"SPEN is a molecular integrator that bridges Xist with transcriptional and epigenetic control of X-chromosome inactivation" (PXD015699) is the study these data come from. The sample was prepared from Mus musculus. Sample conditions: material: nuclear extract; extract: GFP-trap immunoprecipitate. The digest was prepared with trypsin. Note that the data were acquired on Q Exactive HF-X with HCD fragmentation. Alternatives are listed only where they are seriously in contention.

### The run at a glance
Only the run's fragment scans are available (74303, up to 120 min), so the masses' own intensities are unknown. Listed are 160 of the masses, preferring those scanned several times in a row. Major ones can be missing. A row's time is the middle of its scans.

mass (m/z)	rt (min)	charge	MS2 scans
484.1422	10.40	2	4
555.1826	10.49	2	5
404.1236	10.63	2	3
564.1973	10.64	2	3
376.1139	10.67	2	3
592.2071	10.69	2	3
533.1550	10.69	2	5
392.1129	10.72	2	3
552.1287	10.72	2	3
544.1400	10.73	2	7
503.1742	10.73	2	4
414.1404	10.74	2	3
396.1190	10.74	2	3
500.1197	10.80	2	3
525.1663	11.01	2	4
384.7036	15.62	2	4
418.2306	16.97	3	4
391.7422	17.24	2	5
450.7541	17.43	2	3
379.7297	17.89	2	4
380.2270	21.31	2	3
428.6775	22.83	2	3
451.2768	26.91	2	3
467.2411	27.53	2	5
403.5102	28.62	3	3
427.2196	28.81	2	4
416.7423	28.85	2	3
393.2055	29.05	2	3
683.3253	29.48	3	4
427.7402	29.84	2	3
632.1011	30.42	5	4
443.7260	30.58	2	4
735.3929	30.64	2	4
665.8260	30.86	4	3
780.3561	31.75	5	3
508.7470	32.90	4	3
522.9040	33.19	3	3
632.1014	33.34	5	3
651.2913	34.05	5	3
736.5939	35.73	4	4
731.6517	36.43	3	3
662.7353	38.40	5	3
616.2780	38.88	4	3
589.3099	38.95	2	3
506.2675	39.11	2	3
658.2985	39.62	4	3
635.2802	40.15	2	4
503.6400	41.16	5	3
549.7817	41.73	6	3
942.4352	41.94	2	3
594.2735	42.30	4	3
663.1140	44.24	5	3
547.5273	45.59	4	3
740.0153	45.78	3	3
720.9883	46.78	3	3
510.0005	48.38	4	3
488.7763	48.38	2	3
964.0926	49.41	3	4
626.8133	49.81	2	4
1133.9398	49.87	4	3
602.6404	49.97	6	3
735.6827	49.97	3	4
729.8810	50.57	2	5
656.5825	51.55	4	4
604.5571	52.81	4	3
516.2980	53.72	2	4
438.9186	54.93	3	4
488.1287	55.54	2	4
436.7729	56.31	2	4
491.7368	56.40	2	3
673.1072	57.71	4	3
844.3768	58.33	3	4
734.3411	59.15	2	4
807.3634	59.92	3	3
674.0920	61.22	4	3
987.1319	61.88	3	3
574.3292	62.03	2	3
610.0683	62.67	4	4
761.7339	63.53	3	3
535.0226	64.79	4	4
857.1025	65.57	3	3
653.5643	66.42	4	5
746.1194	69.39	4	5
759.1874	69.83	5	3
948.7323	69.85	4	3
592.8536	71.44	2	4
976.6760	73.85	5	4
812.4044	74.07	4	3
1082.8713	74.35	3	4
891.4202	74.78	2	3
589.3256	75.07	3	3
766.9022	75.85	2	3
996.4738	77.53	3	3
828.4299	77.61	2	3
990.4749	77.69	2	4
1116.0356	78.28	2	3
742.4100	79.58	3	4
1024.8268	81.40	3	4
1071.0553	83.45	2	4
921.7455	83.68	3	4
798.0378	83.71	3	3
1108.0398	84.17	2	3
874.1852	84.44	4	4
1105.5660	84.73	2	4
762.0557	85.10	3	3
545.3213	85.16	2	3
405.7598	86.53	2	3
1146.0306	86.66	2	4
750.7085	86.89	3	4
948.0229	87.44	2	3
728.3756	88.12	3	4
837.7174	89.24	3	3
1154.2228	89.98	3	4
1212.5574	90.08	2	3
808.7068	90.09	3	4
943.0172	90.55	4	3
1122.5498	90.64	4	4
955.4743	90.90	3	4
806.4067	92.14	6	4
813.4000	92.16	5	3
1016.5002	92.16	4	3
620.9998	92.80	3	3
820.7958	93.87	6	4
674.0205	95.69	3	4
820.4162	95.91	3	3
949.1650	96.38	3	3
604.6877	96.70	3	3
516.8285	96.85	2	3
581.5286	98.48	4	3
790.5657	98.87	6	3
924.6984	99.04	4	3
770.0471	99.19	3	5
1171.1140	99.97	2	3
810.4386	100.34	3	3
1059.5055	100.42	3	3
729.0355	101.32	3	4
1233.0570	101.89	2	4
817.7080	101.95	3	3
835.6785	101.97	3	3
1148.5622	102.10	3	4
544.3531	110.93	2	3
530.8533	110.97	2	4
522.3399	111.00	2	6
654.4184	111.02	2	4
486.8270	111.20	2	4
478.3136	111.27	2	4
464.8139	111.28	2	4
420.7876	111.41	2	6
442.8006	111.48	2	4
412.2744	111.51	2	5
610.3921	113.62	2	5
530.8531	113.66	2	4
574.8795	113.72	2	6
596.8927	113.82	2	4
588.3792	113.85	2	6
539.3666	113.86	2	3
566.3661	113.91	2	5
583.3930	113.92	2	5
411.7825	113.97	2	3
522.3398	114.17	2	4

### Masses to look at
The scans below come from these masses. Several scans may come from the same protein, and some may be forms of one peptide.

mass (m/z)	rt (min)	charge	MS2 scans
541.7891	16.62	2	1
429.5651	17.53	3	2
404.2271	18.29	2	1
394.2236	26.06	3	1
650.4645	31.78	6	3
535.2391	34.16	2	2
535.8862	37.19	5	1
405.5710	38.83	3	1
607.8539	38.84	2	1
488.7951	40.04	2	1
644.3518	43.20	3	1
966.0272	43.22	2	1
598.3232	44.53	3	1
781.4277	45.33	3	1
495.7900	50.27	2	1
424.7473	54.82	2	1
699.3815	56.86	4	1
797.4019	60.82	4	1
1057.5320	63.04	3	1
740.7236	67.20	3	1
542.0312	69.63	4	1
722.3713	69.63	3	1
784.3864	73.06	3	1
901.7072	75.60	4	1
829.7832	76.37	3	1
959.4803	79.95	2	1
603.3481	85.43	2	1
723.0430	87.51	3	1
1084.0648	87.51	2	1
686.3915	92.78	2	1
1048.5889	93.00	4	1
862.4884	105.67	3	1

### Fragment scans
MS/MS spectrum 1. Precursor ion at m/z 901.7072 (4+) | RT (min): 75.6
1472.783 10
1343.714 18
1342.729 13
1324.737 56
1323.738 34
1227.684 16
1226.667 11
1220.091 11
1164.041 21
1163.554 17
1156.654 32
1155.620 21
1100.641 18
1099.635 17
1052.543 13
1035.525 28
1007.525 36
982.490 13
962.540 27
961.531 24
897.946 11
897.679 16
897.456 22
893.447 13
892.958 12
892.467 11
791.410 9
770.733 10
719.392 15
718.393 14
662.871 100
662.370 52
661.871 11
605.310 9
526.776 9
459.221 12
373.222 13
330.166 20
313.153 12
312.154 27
Marked peaks:
1007.525	y9
1163.554	y20^2
1220.091	y21^2 +I
1052.543	b10
526.776	b10^2
892.467	y8-H2O
893.447	y8-NH3
1035.525	b10-NH3
897.456	precursor-NH3^4
Peptide call: QAIDQGRSPVIIDNTNTQAWEMKPYVEMAIGK - 60%
Protein: NEDD4-binding protein 2-like 2 (N4bp2l2, Q8JZS6), if the peptide is right
Probable co-eluting peptide: SLEEGEGPIAVIMTPTR [z=2] - b3 330.166, y3 373.222, y5 605.310, y6 718.393

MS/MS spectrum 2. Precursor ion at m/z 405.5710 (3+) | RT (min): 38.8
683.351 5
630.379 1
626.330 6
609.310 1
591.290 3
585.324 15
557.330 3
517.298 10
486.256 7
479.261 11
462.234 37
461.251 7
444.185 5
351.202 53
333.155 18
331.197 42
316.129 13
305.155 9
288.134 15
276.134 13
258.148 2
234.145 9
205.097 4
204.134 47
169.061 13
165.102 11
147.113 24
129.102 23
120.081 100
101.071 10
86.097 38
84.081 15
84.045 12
Marked peaks:
147.113	y1 +K
234.145	y2 +S
331.197	y3 +P
517.298	y5 +SV
630.379	y6 +I
258.148	b2 +KE
486.256	b4 +ID
585.324	b5 +V
129.102	y1-H2O
557.330	a5
84.045	immonium E-H2O
84.081	immonium K-NH3
86.097	immonium L/I
Peptide call: KEIDVISVPSK - 99%
Protein: Kinesin-like protein KIF2C (Kif2c, Q922S8)

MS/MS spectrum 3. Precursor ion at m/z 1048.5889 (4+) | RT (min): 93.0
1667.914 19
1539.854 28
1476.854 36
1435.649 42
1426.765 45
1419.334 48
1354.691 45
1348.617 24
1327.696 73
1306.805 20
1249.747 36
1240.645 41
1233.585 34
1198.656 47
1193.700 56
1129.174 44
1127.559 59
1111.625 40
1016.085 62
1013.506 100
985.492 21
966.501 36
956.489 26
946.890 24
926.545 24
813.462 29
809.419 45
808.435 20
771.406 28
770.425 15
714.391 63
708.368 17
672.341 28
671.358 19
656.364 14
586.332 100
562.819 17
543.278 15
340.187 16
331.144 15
Marked peaks:
562.819	y10^2
1016.085	y18^2
1129.174	y20^2 +LL
1249.747	y22^2 +LQ
1419.334	y25^2 +PEL
543.278	b5
656.364	b6 +I
985.492	b9 +DDV
1127.559	b11 +AA
1240.645	b12 +I
1354.691	b13 +N
340.187	internal PEL
Peptide call: GKEIDIDDVAAINPELLQLLPLRPKDSLPLQENVTVPK - 90%
Protein: Kinesin-like protein KIF2C (Kif2c, Q922S8)

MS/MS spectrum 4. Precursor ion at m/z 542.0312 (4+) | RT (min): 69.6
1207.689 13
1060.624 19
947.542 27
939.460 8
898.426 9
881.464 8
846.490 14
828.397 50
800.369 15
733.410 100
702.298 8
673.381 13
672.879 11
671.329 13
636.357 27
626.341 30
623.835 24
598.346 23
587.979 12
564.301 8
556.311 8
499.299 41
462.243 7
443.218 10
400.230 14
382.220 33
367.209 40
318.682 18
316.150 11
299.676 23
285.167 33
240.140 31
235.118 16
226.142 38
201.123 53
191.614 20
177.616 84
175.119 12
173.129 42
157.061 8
Marked peaks:
175.119	y1 +R
443.218	y3 +MH
671.329	y5 +DI
800.369	y6 +E
201.123	b2 +SL
173.129	a2
Peptide call: SLLPDVRPSEASLEDIMHR - 90%
Protein: Intermembrane lipid transfer protein VPS13A (Vps13a, Q5H8C4)
Probable co-eluting peptide: ARGPPFSDLASMQHFITLPHVQPR [z=5] - b3 285.167, b4 382.220, y3 400.230, y4 499.299, b6 626.341, y5 636.357, y6 733.410, b8 828.397, y7 846.490, y8 947.542, y9 1060.624, y10 1207.689

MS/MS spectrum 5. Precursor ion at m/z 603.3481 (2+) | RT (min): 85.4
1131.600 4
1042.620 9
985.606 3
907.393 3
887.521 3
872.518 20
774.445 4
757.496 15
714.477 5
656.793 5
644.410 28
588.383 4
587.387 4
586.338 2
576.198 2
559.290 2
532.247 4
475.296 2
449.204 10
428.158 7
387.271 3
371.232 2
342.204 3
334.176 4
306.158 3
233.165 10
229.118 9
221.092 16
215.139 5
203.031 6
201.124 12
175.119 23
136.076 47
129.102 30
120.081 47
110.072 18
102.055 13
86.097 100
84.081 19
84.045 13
Marked peaks:
175.119	y1 +R
387.271	y3 +LV
587.387	y5 +SL
644.410	y6 +G
757.496	y7 +L
872.518	y8 +D
985.606	y9 +L
1042.620	y10 +G
221.092	b2 +YG
334.176	b3 +L
449.204	b4 +D
201.124	internal SL
229.118	internal LD
342.204	internal LDL
371.232	internal LGSL
86.097	immonium L/I
136.076	immonium Y
Peptide call: YGLDLGSLLVR - 99%
Protein: Regulator of G-protein signaling 12 (Rgs12, Q8CGE9)

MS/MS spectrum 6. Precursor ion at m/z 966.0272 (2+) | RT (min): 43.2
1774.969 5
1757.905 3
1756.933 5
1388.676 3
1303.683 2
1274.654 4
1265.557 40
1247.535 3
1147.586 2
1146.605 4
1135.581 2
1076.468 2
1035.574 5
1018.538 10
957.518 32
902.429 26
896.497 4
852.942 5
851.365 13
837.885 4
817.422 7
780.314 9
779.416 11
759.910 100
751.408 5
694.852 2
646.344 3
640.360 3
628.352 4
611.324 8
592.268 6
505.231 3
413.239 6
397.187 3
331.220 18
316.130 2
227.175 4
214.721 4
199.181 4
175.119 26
Marked peaks:
175.119	y1 +R
331.220	y2 +R
628.352	y5 +PAE
1035.574	y10
646.344	y12^2 +QQ
759.910	y14^2 +LN
817.422	y15^2 +D
852.942	y16^2 +A
227.175	b2 +IL
413.239	b4 +AD
640.360	b6 +LN
1756.933	b17
611.324	y5-NH3
779.416	y7-NH3
1018.538	y10-NH3
1146.605	y11-NH3
1274.654	y12-NH3
694.852	y13-NH3^2
199.181	a2
957.518	precursor-NH3^2
Peptide call: ILADLNQQAPAPAPAERR - 90%
Protein: Krueppel-like factor 13 (Klf13, Q9JJZ6)

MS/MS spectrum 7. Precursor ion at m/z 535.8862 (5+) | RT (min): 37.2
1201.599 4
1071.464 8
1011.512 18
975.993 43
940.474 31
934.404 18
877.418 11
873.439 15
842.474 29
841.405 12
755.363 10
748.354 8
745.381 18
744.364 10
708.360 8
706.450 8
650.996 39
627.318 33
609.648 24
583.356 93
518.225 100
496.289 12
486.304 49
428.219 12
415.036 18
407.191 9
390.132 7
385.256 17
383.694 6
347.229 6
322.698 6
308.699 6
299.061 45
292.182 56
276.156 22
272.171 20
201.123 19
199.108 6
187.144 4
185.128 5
Marked peaks:
272.171	y2 +PR
385.256	y3 +L
486.304	y4 +T
583.356	y5 +P
292.182	y5^2
1201.599	b11
940.474	b18^2
627.318	b18^3
975.993	b19^2 +A
650.996	b19^3
1011.512	b20^2 +A
199.108	internal PT
Peptide call: AVVHEPREGPEPRPEGAAAAAPTLPR - 90%
Protein: Krueppel-like factor 13 (Klf13, Q9JJZ6)

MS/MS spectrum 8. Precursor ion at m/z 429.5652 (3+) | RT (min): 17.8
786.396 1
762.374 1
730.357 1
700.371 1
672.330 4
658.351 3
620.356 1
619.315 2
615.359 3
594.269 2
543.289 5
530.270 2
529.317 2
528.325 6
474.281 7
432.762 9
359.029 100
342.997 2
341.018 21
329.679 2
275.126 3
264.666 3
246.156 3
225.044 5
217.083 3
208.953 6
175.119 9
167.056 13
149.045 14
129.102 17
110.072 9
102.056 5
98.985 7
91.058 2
Marked peaks:
528.325	y4
264.666	y4^2
615.359	y5 +S
543.289	b5
672.330	b6 +E
129.102	y1-H2O
102.056	immonium E
Peptide call: SRADLESPQRK - 90%
Protein: Krueppel-like factor 13 (Klf13, Q9JJZ6)

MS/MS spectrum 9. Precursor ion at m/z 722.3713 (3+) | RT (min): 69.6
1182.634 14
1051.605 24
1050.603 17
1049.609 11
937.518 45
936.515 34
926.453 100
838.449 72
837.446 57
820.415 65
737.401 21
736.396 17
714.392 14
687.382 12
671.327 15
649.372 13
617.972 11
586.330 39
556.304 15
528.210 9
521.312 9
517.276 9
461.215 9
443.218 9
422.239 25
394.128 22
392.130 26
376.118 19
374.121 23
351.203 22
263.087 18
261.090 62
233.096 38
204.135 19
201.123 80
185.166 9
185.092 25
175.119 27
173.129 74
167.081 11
The same neutral mass as scan 4, in a different charge state and at about the same time. Shared peaks include that scan's b2, y1, y3 and y5.
Marked peaks:
175.119	y1 +R
443.218	y3 +MH
556.304	y4 +I
671.327	y5 +D
820.415	y14^2
926.453	y16^2 +PD
617.972	y16^3
201.123	b2 +SL
173.129	a2
Peptide call: SLLPDVRPSEASLEDIMHR - 90%
Protein: Intermembrane lipid transfer protein VPS13A (Vps13a, Q5H8C4)
Probable co-eluting peptide: EMMLVTSGAVAFGK [z=2] - y2 204.135, b2 261.090, y3 351.203, b3 392.130, y4 422.239, y5 521.312, y7 649.372, y8 736.396, y9 837.446, y10 936.515

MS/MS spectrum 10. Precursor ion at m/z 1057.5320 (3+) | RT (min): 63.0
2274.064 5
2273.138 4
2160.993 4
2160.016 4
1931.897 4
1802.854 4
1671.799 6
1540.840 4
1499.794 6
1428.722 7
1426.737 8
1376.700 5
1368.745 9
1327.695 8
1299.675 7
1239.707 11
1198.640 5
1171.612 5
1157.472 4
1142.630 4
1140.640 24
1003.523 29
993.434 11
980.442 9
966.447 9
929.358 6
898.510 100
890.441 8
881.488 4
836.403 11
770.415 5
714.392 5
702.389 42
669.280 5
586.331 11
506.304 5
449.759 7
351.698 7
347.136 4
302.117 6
Marked peaks:
702.389	y6
351.698	y6^2
898.510	y8 +PV
449.759	y8^2
506.304	y9^2 +L
1140.640	y10 +E
1239.707	y11 +V
1368.745	y12 +E
1499.794	y13 +M
1376.700	y24^2
890.441	b8
1003.523	b9 +I
1171.612	b11 +PA
1299.675	b12 +Q
1428.722	b13 +E
1671.799	b15 +NE
836.403	b15^2
1802.854	b16 +M
1931.897	b17 +E
966.447	b17^2
2160.016	b19 +VE
881.488	y8-NH3
302.117	b3-H2O
669.280	internal PAQENE
Peptide call: MSTVSEVRIPAQENEMEVELPVPTNSRK - 90%
Protein: Kinesin-like protein KIF2C (Kif2c, Q922S8)

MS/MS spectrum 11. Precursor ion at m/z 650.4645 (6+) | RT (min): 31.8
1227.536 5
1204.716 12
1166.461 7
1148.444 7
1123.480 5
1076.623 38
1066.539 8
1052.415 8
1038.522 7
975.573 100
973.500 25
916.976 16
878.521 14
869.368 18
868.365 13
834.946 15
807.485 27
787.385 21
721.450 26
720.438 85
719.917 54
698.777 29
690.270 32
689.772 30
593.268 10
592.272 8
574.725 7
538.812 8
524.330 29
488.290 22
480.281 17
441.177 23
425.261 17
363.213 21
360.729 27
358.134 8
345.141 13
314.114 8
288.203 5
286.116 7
Marked peaks: no assignments
Peptide call: not identified

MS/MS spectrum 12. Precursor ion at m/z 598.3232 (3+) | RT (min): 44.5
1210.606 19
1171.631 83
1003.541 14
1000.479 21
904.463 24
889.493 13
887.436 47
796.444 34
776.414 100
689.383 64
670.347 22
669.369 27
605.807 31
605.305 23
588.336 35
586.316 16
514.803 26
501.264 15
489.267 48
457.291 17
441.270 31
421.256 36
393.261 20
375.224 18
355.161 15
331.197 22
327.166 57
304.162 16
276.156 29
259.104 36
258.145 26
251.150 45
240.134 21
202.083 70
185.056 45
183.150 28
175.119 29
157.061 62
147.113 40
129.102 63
Marked peaks:
147.113	y1 +K
276.156	y2 +E
375.224	y3 +V
489.267	y4 +N
588.336	y5 +V
689.383	y6 +T
776.414	y7 +S
889.493	y8 +I
1003.541	y9 +N
1171.631	y11 +PA
586.316	y11^2
796.444	y15^2
202.083	b2 +SN
259.104	b3 +G
904.463	b9
129.102	y1-H2O
258.145	y2-H2O
185.056	b2-NH3
355.161	b4-NH3
605.305	b6-NH3
887.436	b9-NH3
251.150	internal IH
421.256	internal GLIH
Peptide call: SNGLIHPANISTVNVEK - 99%
Protein: Kinesin-like protein KIF2C (Kif2c, Q922S8)

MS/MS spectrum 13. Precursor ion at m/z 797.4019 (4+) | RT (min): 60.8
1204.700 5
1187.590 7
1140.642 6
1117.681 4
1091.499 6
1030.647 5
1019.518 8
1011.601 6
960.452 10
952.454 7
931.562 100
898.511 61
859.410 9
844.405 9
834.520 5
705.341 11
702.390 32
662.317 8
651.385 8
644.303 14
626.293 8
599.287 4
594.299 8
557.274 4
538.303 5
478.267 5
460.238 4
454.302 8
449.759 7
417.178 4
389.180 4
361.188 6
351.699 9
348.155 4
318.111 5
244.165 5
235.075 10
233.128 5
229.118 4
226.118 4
Against scan 10, this peptide measures about 16.00 Da heavier. Shared peaks include that scan's y6, y6^2, y8, y8^2 and y10. Shifted by that mass, divided by the ion's charge: that scan's b9 to 1019.518, b15^2 to 844.405.
Marked peaks:
702.390	y6
351.699	y6^2
898.511	y8 +PV
449.759	y8^2
1011.601	y9 +L
1140.642	y10 +E
235.075	b2 +M[+15.9949]S
1019.518	b9
844.405	b15^2
318.111	b3-H2O
417.178	b4-H2O
Peptide call: M[+15.9949]STVSEVRIPAQENEMEVELPVPTNSRK - 90%
Protein: Kinesin-like protein KIF2C (Kif2c, Q922S8)
Probable co-eluting peptide: AGPYSSVPPPSVPLPK [z=2] - b3 226.118, y2 244.165, b4 389.180, y4 454.302, b7 662.317, y9 931.562, y12 1204.700

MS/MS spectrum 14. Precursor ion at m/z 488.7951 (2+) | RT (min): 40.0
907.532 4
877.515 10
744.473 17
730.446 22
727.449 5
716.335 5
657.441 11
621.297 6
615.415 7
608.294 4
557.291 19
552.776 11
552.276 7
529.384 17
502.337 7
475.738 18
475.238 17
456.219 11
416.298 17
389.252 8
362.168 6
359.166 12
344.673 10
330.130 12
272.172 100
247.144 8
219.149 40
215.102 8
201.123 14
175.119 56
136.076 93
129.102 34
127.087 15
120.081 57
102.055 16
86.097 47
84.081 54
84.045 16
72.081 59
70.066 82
Marked peaks:
389.252	y3 +NKK
502.337	y4 +L
615.415	y5 +L
730.446	y6 +D
877.515	y7 +F
247.144	b2 +VF
362.168	b3 +D
129.102	y1-H2O
219.149	a2
72.081	immonium V
84.081	immonium K-NH3
86.097	immonium L/I
120.081	immonium F
Peptide call: VFDLLNKK - 99%
Protein: Kinesin-like protein KIF2C (Kif2c, Q922S8)
Probable co-eluting peptide: KDVDVYSQILRK [z=3] - y3 416.298, y4 529.384, b5 557.291, y5 657.441, y6 744.473, y7 907.532

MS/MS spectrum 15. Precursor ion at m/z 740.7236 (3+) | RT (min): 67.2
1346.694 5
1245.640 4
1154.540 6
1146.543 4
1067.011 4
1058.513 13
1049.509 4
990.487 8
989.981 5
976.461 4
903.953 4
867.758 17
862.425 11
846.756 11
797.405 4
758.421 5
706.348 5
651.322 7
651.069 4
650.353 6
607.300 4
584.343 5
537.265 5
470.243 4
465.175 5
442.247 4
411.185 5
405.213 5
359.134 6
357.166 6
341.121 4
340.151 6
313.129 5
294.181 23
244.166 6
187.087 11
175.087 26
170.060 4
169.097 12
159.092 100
Marked peaks:
244.166	y2 +PK
758.421	y6
1245.640	y11
1346.694	y12 +T
340.151	b3-NH3
411.185	b4-NH3
405.213	internal AYIG
159.092	immonium W
Peptide call: QEVAYIGITSSDVVWEAKPK - 60%
Protein: Intermembrane lipid transfer protein VPS13A (Vps13a, Q5H8C4), if the peptide is right

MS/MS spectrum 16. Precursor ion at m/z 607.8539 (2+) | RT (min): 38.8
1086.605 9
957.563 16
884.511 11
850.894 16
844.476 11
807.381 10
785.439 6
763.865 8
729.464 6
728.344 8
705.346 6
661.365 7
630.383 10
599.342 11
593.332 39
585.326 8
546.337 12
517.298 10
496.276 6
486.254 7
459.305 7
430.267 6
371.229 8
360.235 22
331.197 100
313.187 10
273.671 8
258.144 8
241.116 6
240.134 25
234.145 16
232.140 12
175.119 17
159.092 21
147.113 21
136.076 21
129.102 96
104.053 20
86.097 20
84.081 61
Same neutral mass as scan 2, at another charge and at about the same time. The peaks in common include that scan's b2, b4, b5, y1, y2, y3, y5 and y6.
Marked peaks:
147.113	y1 +K
234.145	y2 +S
331.197	y3 +P
430.267	y4 +V
517.298	y5 +S
630.383	y6 +I
844.476	y8 +DV
957.563	y9 +I
1086.605	y10 +E
258.144	b2 +KE
371.229	b3 +I
486.254	b4 +D
585.326	b5 +V
785.439	b7 +IS
884.511	b8 +V
129.102	y1-H2O
313.187	y3-H2O
240.134	b2-H2O
241.116	b2-NH3
599.342	precursor-NH3^2
84.081	immonium K-NH3
86.097	immonium L/I
Peptide call: KEIDVISVPSK - 99%
Protein: Kinesin-like protein KIF2C (Kif2c, Q922S8)

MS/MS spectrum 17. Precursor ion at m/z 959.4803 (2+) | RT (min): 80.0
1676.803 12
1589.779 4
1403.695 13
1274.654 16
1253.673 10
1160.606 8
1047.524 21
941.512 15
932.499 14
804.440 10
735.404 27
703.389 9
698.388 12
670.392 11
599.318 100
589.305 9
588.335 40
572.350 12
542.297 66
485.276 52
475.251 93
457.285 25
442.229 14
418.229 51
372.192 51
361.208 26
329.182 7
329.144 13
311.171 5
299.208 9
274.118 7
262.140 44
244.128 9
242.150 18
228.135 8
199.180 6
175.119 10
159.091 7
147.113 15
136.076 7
Marked peaks:
175.119	y1 +R
572.350	y5
703.389	y6 +M
804.440	y7 +T
932.499	y8 +Q
1047.524	y9 +D
1160.606	y10 +L
1274.654	y11 +N
1403.695	y12 +E
1589.779	y13 +W
1676.803	y14 +S
242.150	b2 +LQ
329.182	b3 +S
311.171	b3-H2O
159.091	immonium W
Peptide call: LQSWENLDQTMGLNLR - 99%
Protein: Mitotic spindle assembly checkpoint protein MAD1 (Mad1l1, Q9WTX8)

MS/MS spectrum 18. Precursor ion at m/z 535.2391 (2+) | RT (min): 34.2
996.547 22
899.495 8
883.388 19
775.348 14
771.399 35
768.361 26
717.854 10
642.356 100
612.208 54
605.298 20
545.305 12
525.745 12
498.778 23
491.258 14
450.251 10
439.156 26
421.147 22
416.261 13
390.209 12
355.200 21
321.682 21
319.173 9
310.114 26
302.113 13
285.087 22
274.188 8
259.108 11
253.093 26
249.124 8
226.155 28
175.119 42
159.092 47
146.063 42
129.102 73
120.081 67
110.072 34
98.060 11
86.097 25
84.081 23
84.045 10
Marked peaks:
175.119	y1 +R
319.173	y3 +SG
390.209	y4 +A
491.258	y5 +T
605.298	y6 +N
768.361	y7 +Y
883.388	y8 +D
302.113	b2 +WD
159.092	immonium W
Peptide call: WDYNTASGR - 99%
Protein: LOC72520 protein (LOC72520, Q811J2)

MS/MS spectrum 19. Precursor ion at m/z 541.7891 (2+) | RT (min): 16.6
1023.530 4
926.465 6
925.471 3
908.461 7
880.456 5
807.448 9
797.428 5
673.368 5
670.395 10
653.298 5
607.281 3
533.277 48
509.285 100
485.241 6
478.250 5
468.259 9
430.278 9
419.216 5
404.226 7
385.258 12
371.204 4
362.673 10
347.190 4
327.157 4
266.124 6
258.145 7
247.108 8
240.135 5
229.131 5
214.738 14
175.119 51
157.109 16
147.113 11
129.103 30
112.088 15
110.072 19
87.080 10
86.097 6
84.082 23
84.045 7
Marked peaks:
175.119	y1 +R
430.278	y4 +ALA
797.428	y7 +THE
926.465	y8 +E
653.298	b5
327.157	b5^2
362.673	b6^2 +A
419.216	b7^2 +L
908.461	b8 +A
157.109	y1-H2O
229.131	y2-NH3
533.277	precursor-NH3^2
84.045	immonium E-H2O
86.097	immonium L/I
110.072	immonium H
112.088	immonium R-NH3
Peptide call: RETHEALAR - 99%
Protein: Mitotic spindle assembly checkpoint protein MAD1 (Mad1l1, Q9WTX8)

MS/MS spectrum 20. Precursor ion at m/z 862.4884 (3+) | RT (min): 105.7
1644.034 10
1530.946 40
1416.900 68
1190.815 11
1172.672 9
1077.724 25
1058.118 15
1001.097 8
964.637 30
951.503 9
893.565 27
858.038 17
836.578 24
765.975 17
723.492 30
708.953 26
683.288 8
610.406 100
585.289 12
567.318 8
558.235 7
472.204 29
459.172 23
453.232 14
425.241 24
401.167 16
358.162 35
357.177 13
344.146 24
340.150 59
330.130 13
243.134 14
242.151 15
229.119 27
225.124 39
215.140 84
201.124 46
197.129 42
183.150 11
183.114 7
Marked peaks:
610.406	y5
723.492	y6 +L
836.578	y7 +L
964.637	y8 +Q
1077.724	y9 +L
1190.815	y10 +L
1416.900	y12 +PE
708.953	y12^2
1530.946	y13 +N
765.975	y13^2
1644.034	y14 +I
858.038	y15^2 +A
893.565	y16^2 +A
1058.118	y19^2 +DDV
243.134	b2 +EI
358.162	b3 +D
225.124	b2-H2O
340.150	b3-H2O
453.232	b4-H2O
683.288	b6-H2O
215.140	a2
201.124	internal ID-CO
229.119	internal ID
242.151	internal LQ
330.130	internal DDV
344.146	internal DID
357.177	internal DVAA
401.167	internal DDVA
459.172	internal DIDD
Peptide call: EIDIDDVAAINPELLQLLPLRPK - 99%
Protein: Kinesin-like protein KIF2C (Kif2c, Q922S8)

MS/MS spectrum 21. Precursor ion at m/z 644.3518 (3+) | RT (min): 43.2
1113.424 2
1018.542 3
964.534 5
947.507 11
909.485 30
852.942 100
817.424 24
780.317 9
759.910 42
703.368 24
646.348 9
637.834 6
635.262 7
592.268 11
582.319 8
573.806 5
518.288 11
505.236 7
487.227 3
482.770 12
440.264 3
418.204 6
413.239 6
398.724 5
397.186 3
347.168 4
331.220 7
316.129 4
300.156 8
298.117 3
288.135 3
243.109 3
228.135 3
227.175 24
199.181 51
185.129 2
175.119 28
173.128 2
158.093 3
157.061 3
Same neutral mass as scan 6, in a different charge state and at about the same time. Shared peaks include scan 6's b2, b4, y1, y2, y12^2, y14^2, y15^2 and y16^2.
Marked peaks:
175.119	y1 +R
331.220	y2 +R
398.724	y7^2
964.534	y9 +PA
482.770	y9^2
518.288	y10^2 +A
582.319	y11^2 +Q
646.348	y12^2 +Q
703.368	y13^2 +N
759.910	y14^2 +L
817.424	y15^2 +D
852.942	y16^2 +A
909.485	y17^2 +L
227.175	b2 +IL
413.239	b4 +AD
158.093	y1-NH3
947.507	y9-NH3
1018.542	y10-NH3
573.806	y11-NH3^2
637.834	y12-NH3^2
199.181	a2
185.129	internal LA
228.135	internal LN
243.109	internal NQ
300.156	internal LAD
Peptide call: ILADLNQQAPAPAPAERR - 99%
Protein: Krueppel-like factor 13 (Klf13, Q9JJZ6)

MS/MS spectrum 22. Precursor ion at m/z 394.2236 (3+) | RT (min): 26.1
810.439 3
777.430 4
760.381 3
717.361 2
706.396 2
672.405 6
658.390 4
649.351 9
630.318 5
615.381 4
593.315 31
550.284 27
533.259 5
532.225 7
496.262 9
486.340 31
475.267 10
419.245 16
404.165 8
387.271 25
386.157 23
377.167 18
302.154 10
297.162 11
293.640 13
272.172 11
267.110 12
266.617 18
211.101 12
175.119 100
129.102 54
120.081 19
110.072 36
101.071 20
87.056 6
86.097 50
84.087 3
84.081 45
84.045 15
Marked peaks:
175.119	y1 +R
272.172	y2 +P
496.262	y4 +SH
593.315	y5 +P
297.162	y5^2
706.396	y6 +I
777.430	y7 +A
475.267	b4
120.081	b2-H2O^2
84.045	immonium Q-NH3
84.081	immonium K-NH3
86.097	immonium L/I
101.071	immonium Q
110.072	immonium H
Peptide call: KQFAIPSHPR - 99%
Protein: Kinesin-like protein KIF2C (Kif2c, Q922S8)
Probable co-eluting peptide: HEHQVMLMR [z=3] - b2 267.110, b3 404.165, y3 419.245, b4 532.225, y4 550.284, y5 649.351

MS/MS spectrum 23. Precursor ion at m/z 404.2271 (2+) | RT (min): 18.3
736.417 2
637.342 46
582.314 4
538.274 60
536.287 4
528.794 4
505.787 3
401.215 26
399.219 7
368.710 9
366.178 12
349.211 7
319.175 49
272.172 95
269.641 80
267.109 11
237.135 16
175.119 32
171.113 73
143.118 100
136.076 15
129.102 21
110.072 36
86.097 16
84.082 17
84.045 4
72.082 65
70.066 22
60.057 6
Marked peaks:
175.119	y1 +R
272.172	y2 +P
401.215	y3 +E
538.274	y4 +H
269.641	y4^2
637.342	y5 +V
319.175	y5^2
736.417	y6 +V
368.710	y6^2
171.113	b2 +AV
536.287	b5 +VHE
143.118	a2
237.135	internal VH
267.109	internal HE
366.178	internal VHE
70.066	immonium P
72.082	immonium V
84.045	immonium E-H2O
110.072	immonium H
Peptide call: AVVHEPR - 99%
Protein: Krueppel-like factor 13 (Klf13, Q9JJZ6)

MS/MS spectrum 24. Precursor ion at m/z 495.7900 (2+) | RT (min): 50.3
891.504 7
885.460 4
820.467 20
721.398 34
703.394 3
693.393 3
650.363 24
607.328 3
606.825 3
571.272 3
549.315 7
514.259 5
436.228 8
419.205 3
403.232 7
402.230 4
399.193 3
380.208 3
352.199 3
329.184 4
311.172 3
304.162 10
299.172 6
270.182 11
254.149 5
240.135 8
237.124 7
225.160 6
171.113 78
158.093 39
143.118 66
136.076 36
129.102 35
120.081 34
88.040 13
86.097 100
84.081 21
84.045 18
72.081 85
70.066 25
Marked peaks:
436.228	y3 +NFR
549.315	y4 +I
650.363	y5 +T
721.398	y6 +A
820.467	y7 +V
891.504	y8 +A
171.113	b2 +VA
270.182	b3 +V
158.093	y1-NH3
419.205	y3-NH3
703.394	y6-H2O
352.199	y6-H2O^2
143.118	a2
311.172	internal TIN-H2O
329.184	internal TIN
72.081	immonium V
86.097	immonium L/I
120.081	immonium F
Peptide call: VAVATINFR - 99%
Protein: NEDD4-binding protein 2-like 2 (N4bp2l2, Q8JZS6)

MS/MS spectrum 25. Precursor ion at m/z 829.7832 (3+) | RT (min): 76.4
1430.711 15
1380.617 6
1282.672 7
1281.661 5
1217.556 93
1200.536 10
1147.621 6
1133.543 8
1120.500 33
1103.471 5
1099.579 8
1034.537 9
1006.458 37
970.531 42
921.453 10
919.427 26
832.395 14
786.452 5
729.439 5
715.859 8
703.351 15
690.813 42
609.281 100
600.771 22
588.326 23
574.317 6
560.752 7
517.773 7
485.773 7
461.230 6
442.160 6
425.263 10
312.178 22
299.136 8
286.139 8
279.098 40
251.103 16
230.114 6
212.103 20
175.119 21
Marked peaks:
786.452	y8
970.531	y10 +PS
485.773	y10^2
1099.579	y11 +E
921.453	b11
461.230	b11^2
1034.537	b12 +L
517.773	b12^2
1147.621	b13 +L
574.317	b13^2
212.103	b4-NH3^2
Peptide call: GREPGAGPGAALLQLEPSGPPALGFK - 90%
Protein: Homeobox protein Hox-C12 (Hoxc12, Q8K5B8)

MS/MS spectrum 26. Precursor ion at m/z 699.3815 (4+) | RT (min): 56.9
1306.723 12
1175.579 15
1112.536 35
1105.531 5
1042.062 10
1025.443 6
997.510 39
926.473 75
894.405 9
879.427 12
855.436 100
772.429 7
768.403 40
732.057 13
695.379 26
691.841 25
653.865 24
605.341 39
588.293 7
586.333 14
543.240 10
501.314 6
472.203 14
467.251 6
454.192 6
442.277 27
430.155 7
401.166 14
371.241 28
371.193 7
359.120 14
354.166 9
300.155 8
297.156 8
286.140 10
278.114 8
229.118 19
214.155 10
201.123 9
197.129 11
Marked peaks:
501.314	y4
605.341	y10^2
1306.723	y11 +P
653.865	y11^2
1042.062	y18^2
371.193	b3 +QLE
354.166	b3-NH3
467.251	b4-NH3
214.155	a2
Peptide call: QLELVEPSGWIHVPLTDNHKKPTR - 60%
Protein: Anaphase-promoting complex subunit 10 (Anapc10, Q8K2H6), if the peptide is right

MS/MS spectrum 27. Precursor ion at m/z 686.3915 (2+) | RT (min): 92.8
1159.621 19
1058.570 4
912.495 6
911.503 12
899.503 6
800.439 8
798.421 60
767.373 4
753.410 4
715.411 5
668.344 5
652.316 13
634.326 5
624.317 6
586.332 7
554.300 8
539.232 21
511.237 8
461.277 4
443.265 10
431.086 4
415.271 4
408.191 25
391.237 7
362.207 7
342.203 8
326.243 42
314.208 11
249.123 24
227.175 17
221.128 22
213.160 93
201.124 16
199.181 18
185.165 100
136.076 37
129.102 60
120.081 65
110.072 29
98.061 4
Marked peaks:
391.237	y3 +MIK
554.300	y4 +Y
798.421	y6 +PF
911.503	y7 +I
1058.570	y8 +F
1159.621	y9 +T
213.160	b2 +IV
314.208	b3 +T
461.277	b4 +F
129.102	y1-H2O
443.265	b4-H2O
185.165	a2
201.124	internal VT
221.128	internal TF-CO
249.123	internal TF
362.207	internal TFI
408.191	internal PFY
539.232	internal PFYM
652.316	internal PFYMI
120.081	immonium F
136.076	immonium Y
Peptide call: IVTFIPFYMIK - 99%
Protein: Intermembrane lipid transfer protein VPS13A (Vps13a, Q5H8C4)

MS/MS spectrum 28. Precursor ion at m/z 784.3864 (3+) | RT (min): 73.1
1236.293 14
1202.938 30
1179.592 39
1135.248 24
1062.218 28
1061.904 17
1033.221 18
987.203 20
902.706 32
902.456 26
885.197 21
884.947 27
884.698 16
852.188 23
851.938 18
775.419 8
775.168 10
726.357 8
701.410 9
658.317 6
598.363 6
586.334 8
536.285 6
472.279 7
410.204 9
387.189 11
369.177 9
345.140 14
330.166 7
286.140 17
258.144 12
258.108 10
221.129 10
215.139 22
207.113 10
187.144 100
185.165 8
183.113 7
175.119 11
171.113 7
Marked peaks: no assignments
Peptide call: not identified

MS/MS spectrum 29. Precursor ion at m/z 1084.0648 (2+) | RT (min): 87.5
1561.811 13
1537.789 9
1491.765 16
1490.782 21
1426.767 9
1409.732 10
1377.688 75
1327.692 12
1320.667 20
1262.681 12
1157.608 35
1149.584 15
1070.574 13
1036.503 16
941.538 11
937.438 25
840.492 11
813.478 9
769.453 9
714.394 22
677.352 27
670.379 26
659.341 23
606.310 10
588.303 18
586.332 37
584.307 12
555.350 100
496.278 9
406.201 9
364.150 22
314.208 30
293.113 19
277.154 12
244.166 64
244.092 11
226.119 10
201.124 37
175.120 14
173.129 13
Marked peaks:
244.166	y2 +PK
555.350	y5 +PTL
670.379	y6 +D
769.453	y7 +V
840.492	y8 +A
941.538	y9 +T
1070.574	y10 +E
1157.608	y11 +S
1320.667	y12 +Y
1377.688	y13 +G
1490.782	y14 +I
1561.811	y15 +A
201.124	b2 +SL
314.208	b3 +L
606.310	b5 +YE
677.352	b6 +A
588.303	b5-H2O
659.341	b6-H2O
173.129	a2
277.154	internal LY
293.113	internal YE
364.150	internal YEA
406.201	internal LYE
Peptide call: SLLYEAIGYSETAVDPTLPK - 99%
Protein: Intermembrane lipid transfer protein VPS13A (Vps13a, Q5H8C4)

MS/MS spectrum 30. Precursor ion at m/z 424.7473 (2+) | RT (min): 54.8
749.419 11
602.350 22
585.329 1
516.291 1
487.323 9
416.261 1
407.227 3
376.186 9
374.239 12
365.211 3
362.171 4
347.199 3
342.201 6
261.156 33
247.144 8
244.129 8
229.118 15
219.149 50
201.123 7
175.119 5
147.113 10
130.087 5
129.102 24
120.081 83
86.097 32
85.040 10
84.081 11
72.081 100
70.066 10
Compared with scan 14, the neutral mass is about 128.10 Da lighter. Shared peaks include scan 14's b2 and b3. Moved by the same mass: scan 14's y3 to 261.156 (y2 here), y4 to 374.239 (y3 here), y5 to 487.323 (y4 here), y6 to 602.350 (y5 here), y7 to 749.419 (y6 here).
Marked peaks:
147.113	y1 +K
261.156	y2 +N
374.239	y3 +L
487.323	y4 +L
602.350	y5 +D
749.419	y6 +F
247.144	b2 +VF
362.171	b3 +D
129.102	y1-H2O
130.087	y1-NH3
244.129	y2-NH3
585.329	y5-NH3
219.149	a2
201.123	internal DL-CO
229.118	internal DL
342.201	internal DLL
376.186	internal FDL
72.081	immonium V
84.081	immonium K-NH3
86.097	immonium L/I
120.081	immonium F
Peptide call: VFDLLNK - 99%
Protein: Kinesin-like protein KIF2C (Kif2c, Q922S8)

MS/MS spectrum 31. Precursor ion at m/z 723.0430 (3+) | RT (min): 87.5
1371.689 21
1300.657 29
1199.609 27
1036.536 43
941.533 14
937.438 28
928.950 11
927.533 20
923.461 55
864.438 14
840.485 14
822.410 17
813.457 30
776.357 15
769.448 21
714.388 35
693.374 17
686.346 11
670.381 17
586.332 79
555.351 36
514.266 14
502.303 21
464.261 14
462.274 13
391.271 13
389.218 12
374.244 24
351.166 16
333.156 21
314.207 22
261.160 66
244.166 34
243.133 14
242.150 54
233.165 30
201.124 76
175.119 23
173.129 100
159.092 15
Same neutral mass as scan 29, in a different charge state and at about the same time. Recurring here: scan 29's b2, b3, y2, y5, y6, y7, y8 and y9.
Marked peaks:
244.166	y2 +PK
555.351	y5 +PTL
670.381	y6 +D
769.448	y7 +V
840.485	y8 +A
941.533	y9 +T
201.124	b2 +SL
314.207	b3 +L
173.129	a2
242.150	internal AIG
Peptide call: SLLYEAIGYSETAVDPTLPK - 90%
Protein: Intermembrane lipid transfer protein VPS13A (Vps13a, Q5H8C4)

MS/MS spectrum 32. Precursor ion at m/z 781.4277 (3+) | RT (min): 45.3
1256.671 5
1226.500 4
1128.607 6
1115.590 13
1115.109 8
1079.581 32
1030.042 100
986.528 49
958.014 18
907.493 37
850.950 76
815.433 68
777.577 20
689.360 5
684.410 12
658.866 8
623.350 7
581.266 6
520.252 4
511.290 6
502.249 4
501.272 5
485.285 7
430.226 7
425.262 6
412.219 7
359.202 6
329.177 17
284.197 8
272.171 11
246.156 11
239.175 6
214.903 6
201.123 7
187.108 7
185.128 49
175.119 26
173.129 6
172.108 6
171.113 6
Marked peaks:
175.119	y1 +R
425.262	y3 +HL
623.350	y11^2
658.866	y12^2 +A
815.433	y15^2 +GQQ
850.950	y16^2 +A
907.493	y17^2 +L
958.014	y18^2 +T
986.528	y19^2 +G
1030.042	y20^2 +S
1079.581	y21^2 +V
185.128	b2 +LA
284.197	b3 +V
511.290	b6-H2O
171.113	internal AV
187.108	internal VS
Peptide call: LAVSGTLAGQQAGNRPGPLEHLR - 99%
Protein: AT-rich interactive domain-containing protein 3B (Arid3b, Q9Z1N7)

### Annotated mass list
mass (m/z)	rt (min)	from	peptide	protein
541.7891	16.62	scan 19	RETHEALAR	Mad1l1
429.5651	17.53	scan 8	SRADLESPQRK	Klf13
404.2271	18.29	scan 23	AVVHEPR	Klf13
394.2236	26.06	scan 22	KQFAIPSHPR	Kif2c
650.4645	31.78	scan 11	unassigned	-
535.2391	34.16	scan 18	WDYNTASGR	LOC72520 protein (Q811J2)
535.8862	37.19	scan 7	AVVHEPREGPEPRPEGAAAAAPTLPR	Klf13
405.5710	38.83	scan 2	KEIDVISVPSK	Kif2c
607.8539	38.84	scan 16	KEIDVISVPSK	Kif2c
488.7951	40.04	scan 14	VFDLLNKK	Kif2c
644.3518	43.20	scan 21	ILADLNQQAPAPAPAERR	Klf13
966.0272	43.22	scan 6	ILADLNQQAPAPAPAERR	Klf13
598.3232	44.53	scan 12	SNGLIHPANISTVNVEK	Kif2c
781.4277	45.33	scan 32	LAVSGTLAGQQAGNRPGPLEHLR	Arid3b
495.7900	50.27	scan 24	VAVATINFR	N4bp2l2
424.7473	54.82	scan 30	VFDLLNK	Kif2c
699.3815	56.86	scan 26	QLELVEPSGWIHVPLTDNHKKPTR (uncertain)	Anapc10, if the peptide is right
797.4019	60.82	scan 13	M[+15.9949]STVSEVRIPAQENEMEVELPVPTNSRK	Kif2c
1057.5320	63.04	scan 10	MSTVSEVRIPAQENEMEVELPVPTNSRK	Kif2c
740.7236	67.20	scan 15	QEVAYIGITSSDVVWEAKPK (uncertain)	Vps13a, if the peptide is right
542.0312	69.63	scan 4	SLLPDVRPSEASLEDIMHR	Vps13a
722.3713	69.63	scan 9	SLLPDVRPSEASLEDIMHR	Vps13a
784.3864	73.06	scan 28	unassigned	-
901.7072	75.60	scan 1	QAIDQGRSPVIIDNTNTQAWEMKPYVEMAIGK (uncertain)	N4bp2l2, if the peptide is right
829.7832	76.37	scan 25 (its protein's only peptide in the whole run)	GREPGAGPGAALLQLEPSGPPALGFK	Hoxc12 (rests on one peptide)
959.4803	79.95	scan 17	LQSWENLDQTMGLNLR	Mad1l1
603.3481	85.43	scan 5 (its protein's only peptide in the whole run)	YGLDLGSLLVR	Rgs12 (rests on one peptide)
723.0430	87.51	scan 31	SLLYEAIGYSETAVDPTLPK	Vps13a
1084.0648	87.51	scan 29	SLLYEAIGYSETAVDPTLPK	Vps13a
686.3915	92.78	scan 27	IVTFIPFYMIK	Vps13a
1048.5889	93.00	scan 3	GKEIDIDDVAAINPELLQLLPLRPKDSLPLQENVTVPK	Kif2c
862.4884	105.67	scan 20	EIDIDDVAAINPELLQLLPLRPK	Kif2c

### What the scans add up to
- Scans 2, 3, 10, 12, 13, 14, 16, 20, 22 and 30: 8 peptides of Kinesin-like protein KIF2C (Kif2c, Q922S8). These scans cover residues 19-35, 50-87, 111-147, 272-282 and 405-412 of its 721 residues.
- Scans 4, 9, 27, 29 and 31: 3 peptides of Intermembrane lipid transfer protein VPS13A (Vps13a, Q5H8C4). These scans cover residues 463-482, 684-702 and 2301-2311 of its 3166 residues. Scan 15 may belong here too.
- Scans 6, 7, 8, 21 and 23: 4 peptides of Krueppel-like factor 13 (Klf13, Q9JJZ6). These scans cover residues 22-47, 66-83 and 157-167 of its 289 residues.
- Scans 17 and 19: 2 peptides of Mitotic spindle assembly checkpoint protein MAD1 (Mad1l1, Q9WTX8). These scans cover residues 314-329 and 387-395 of its 717 residues.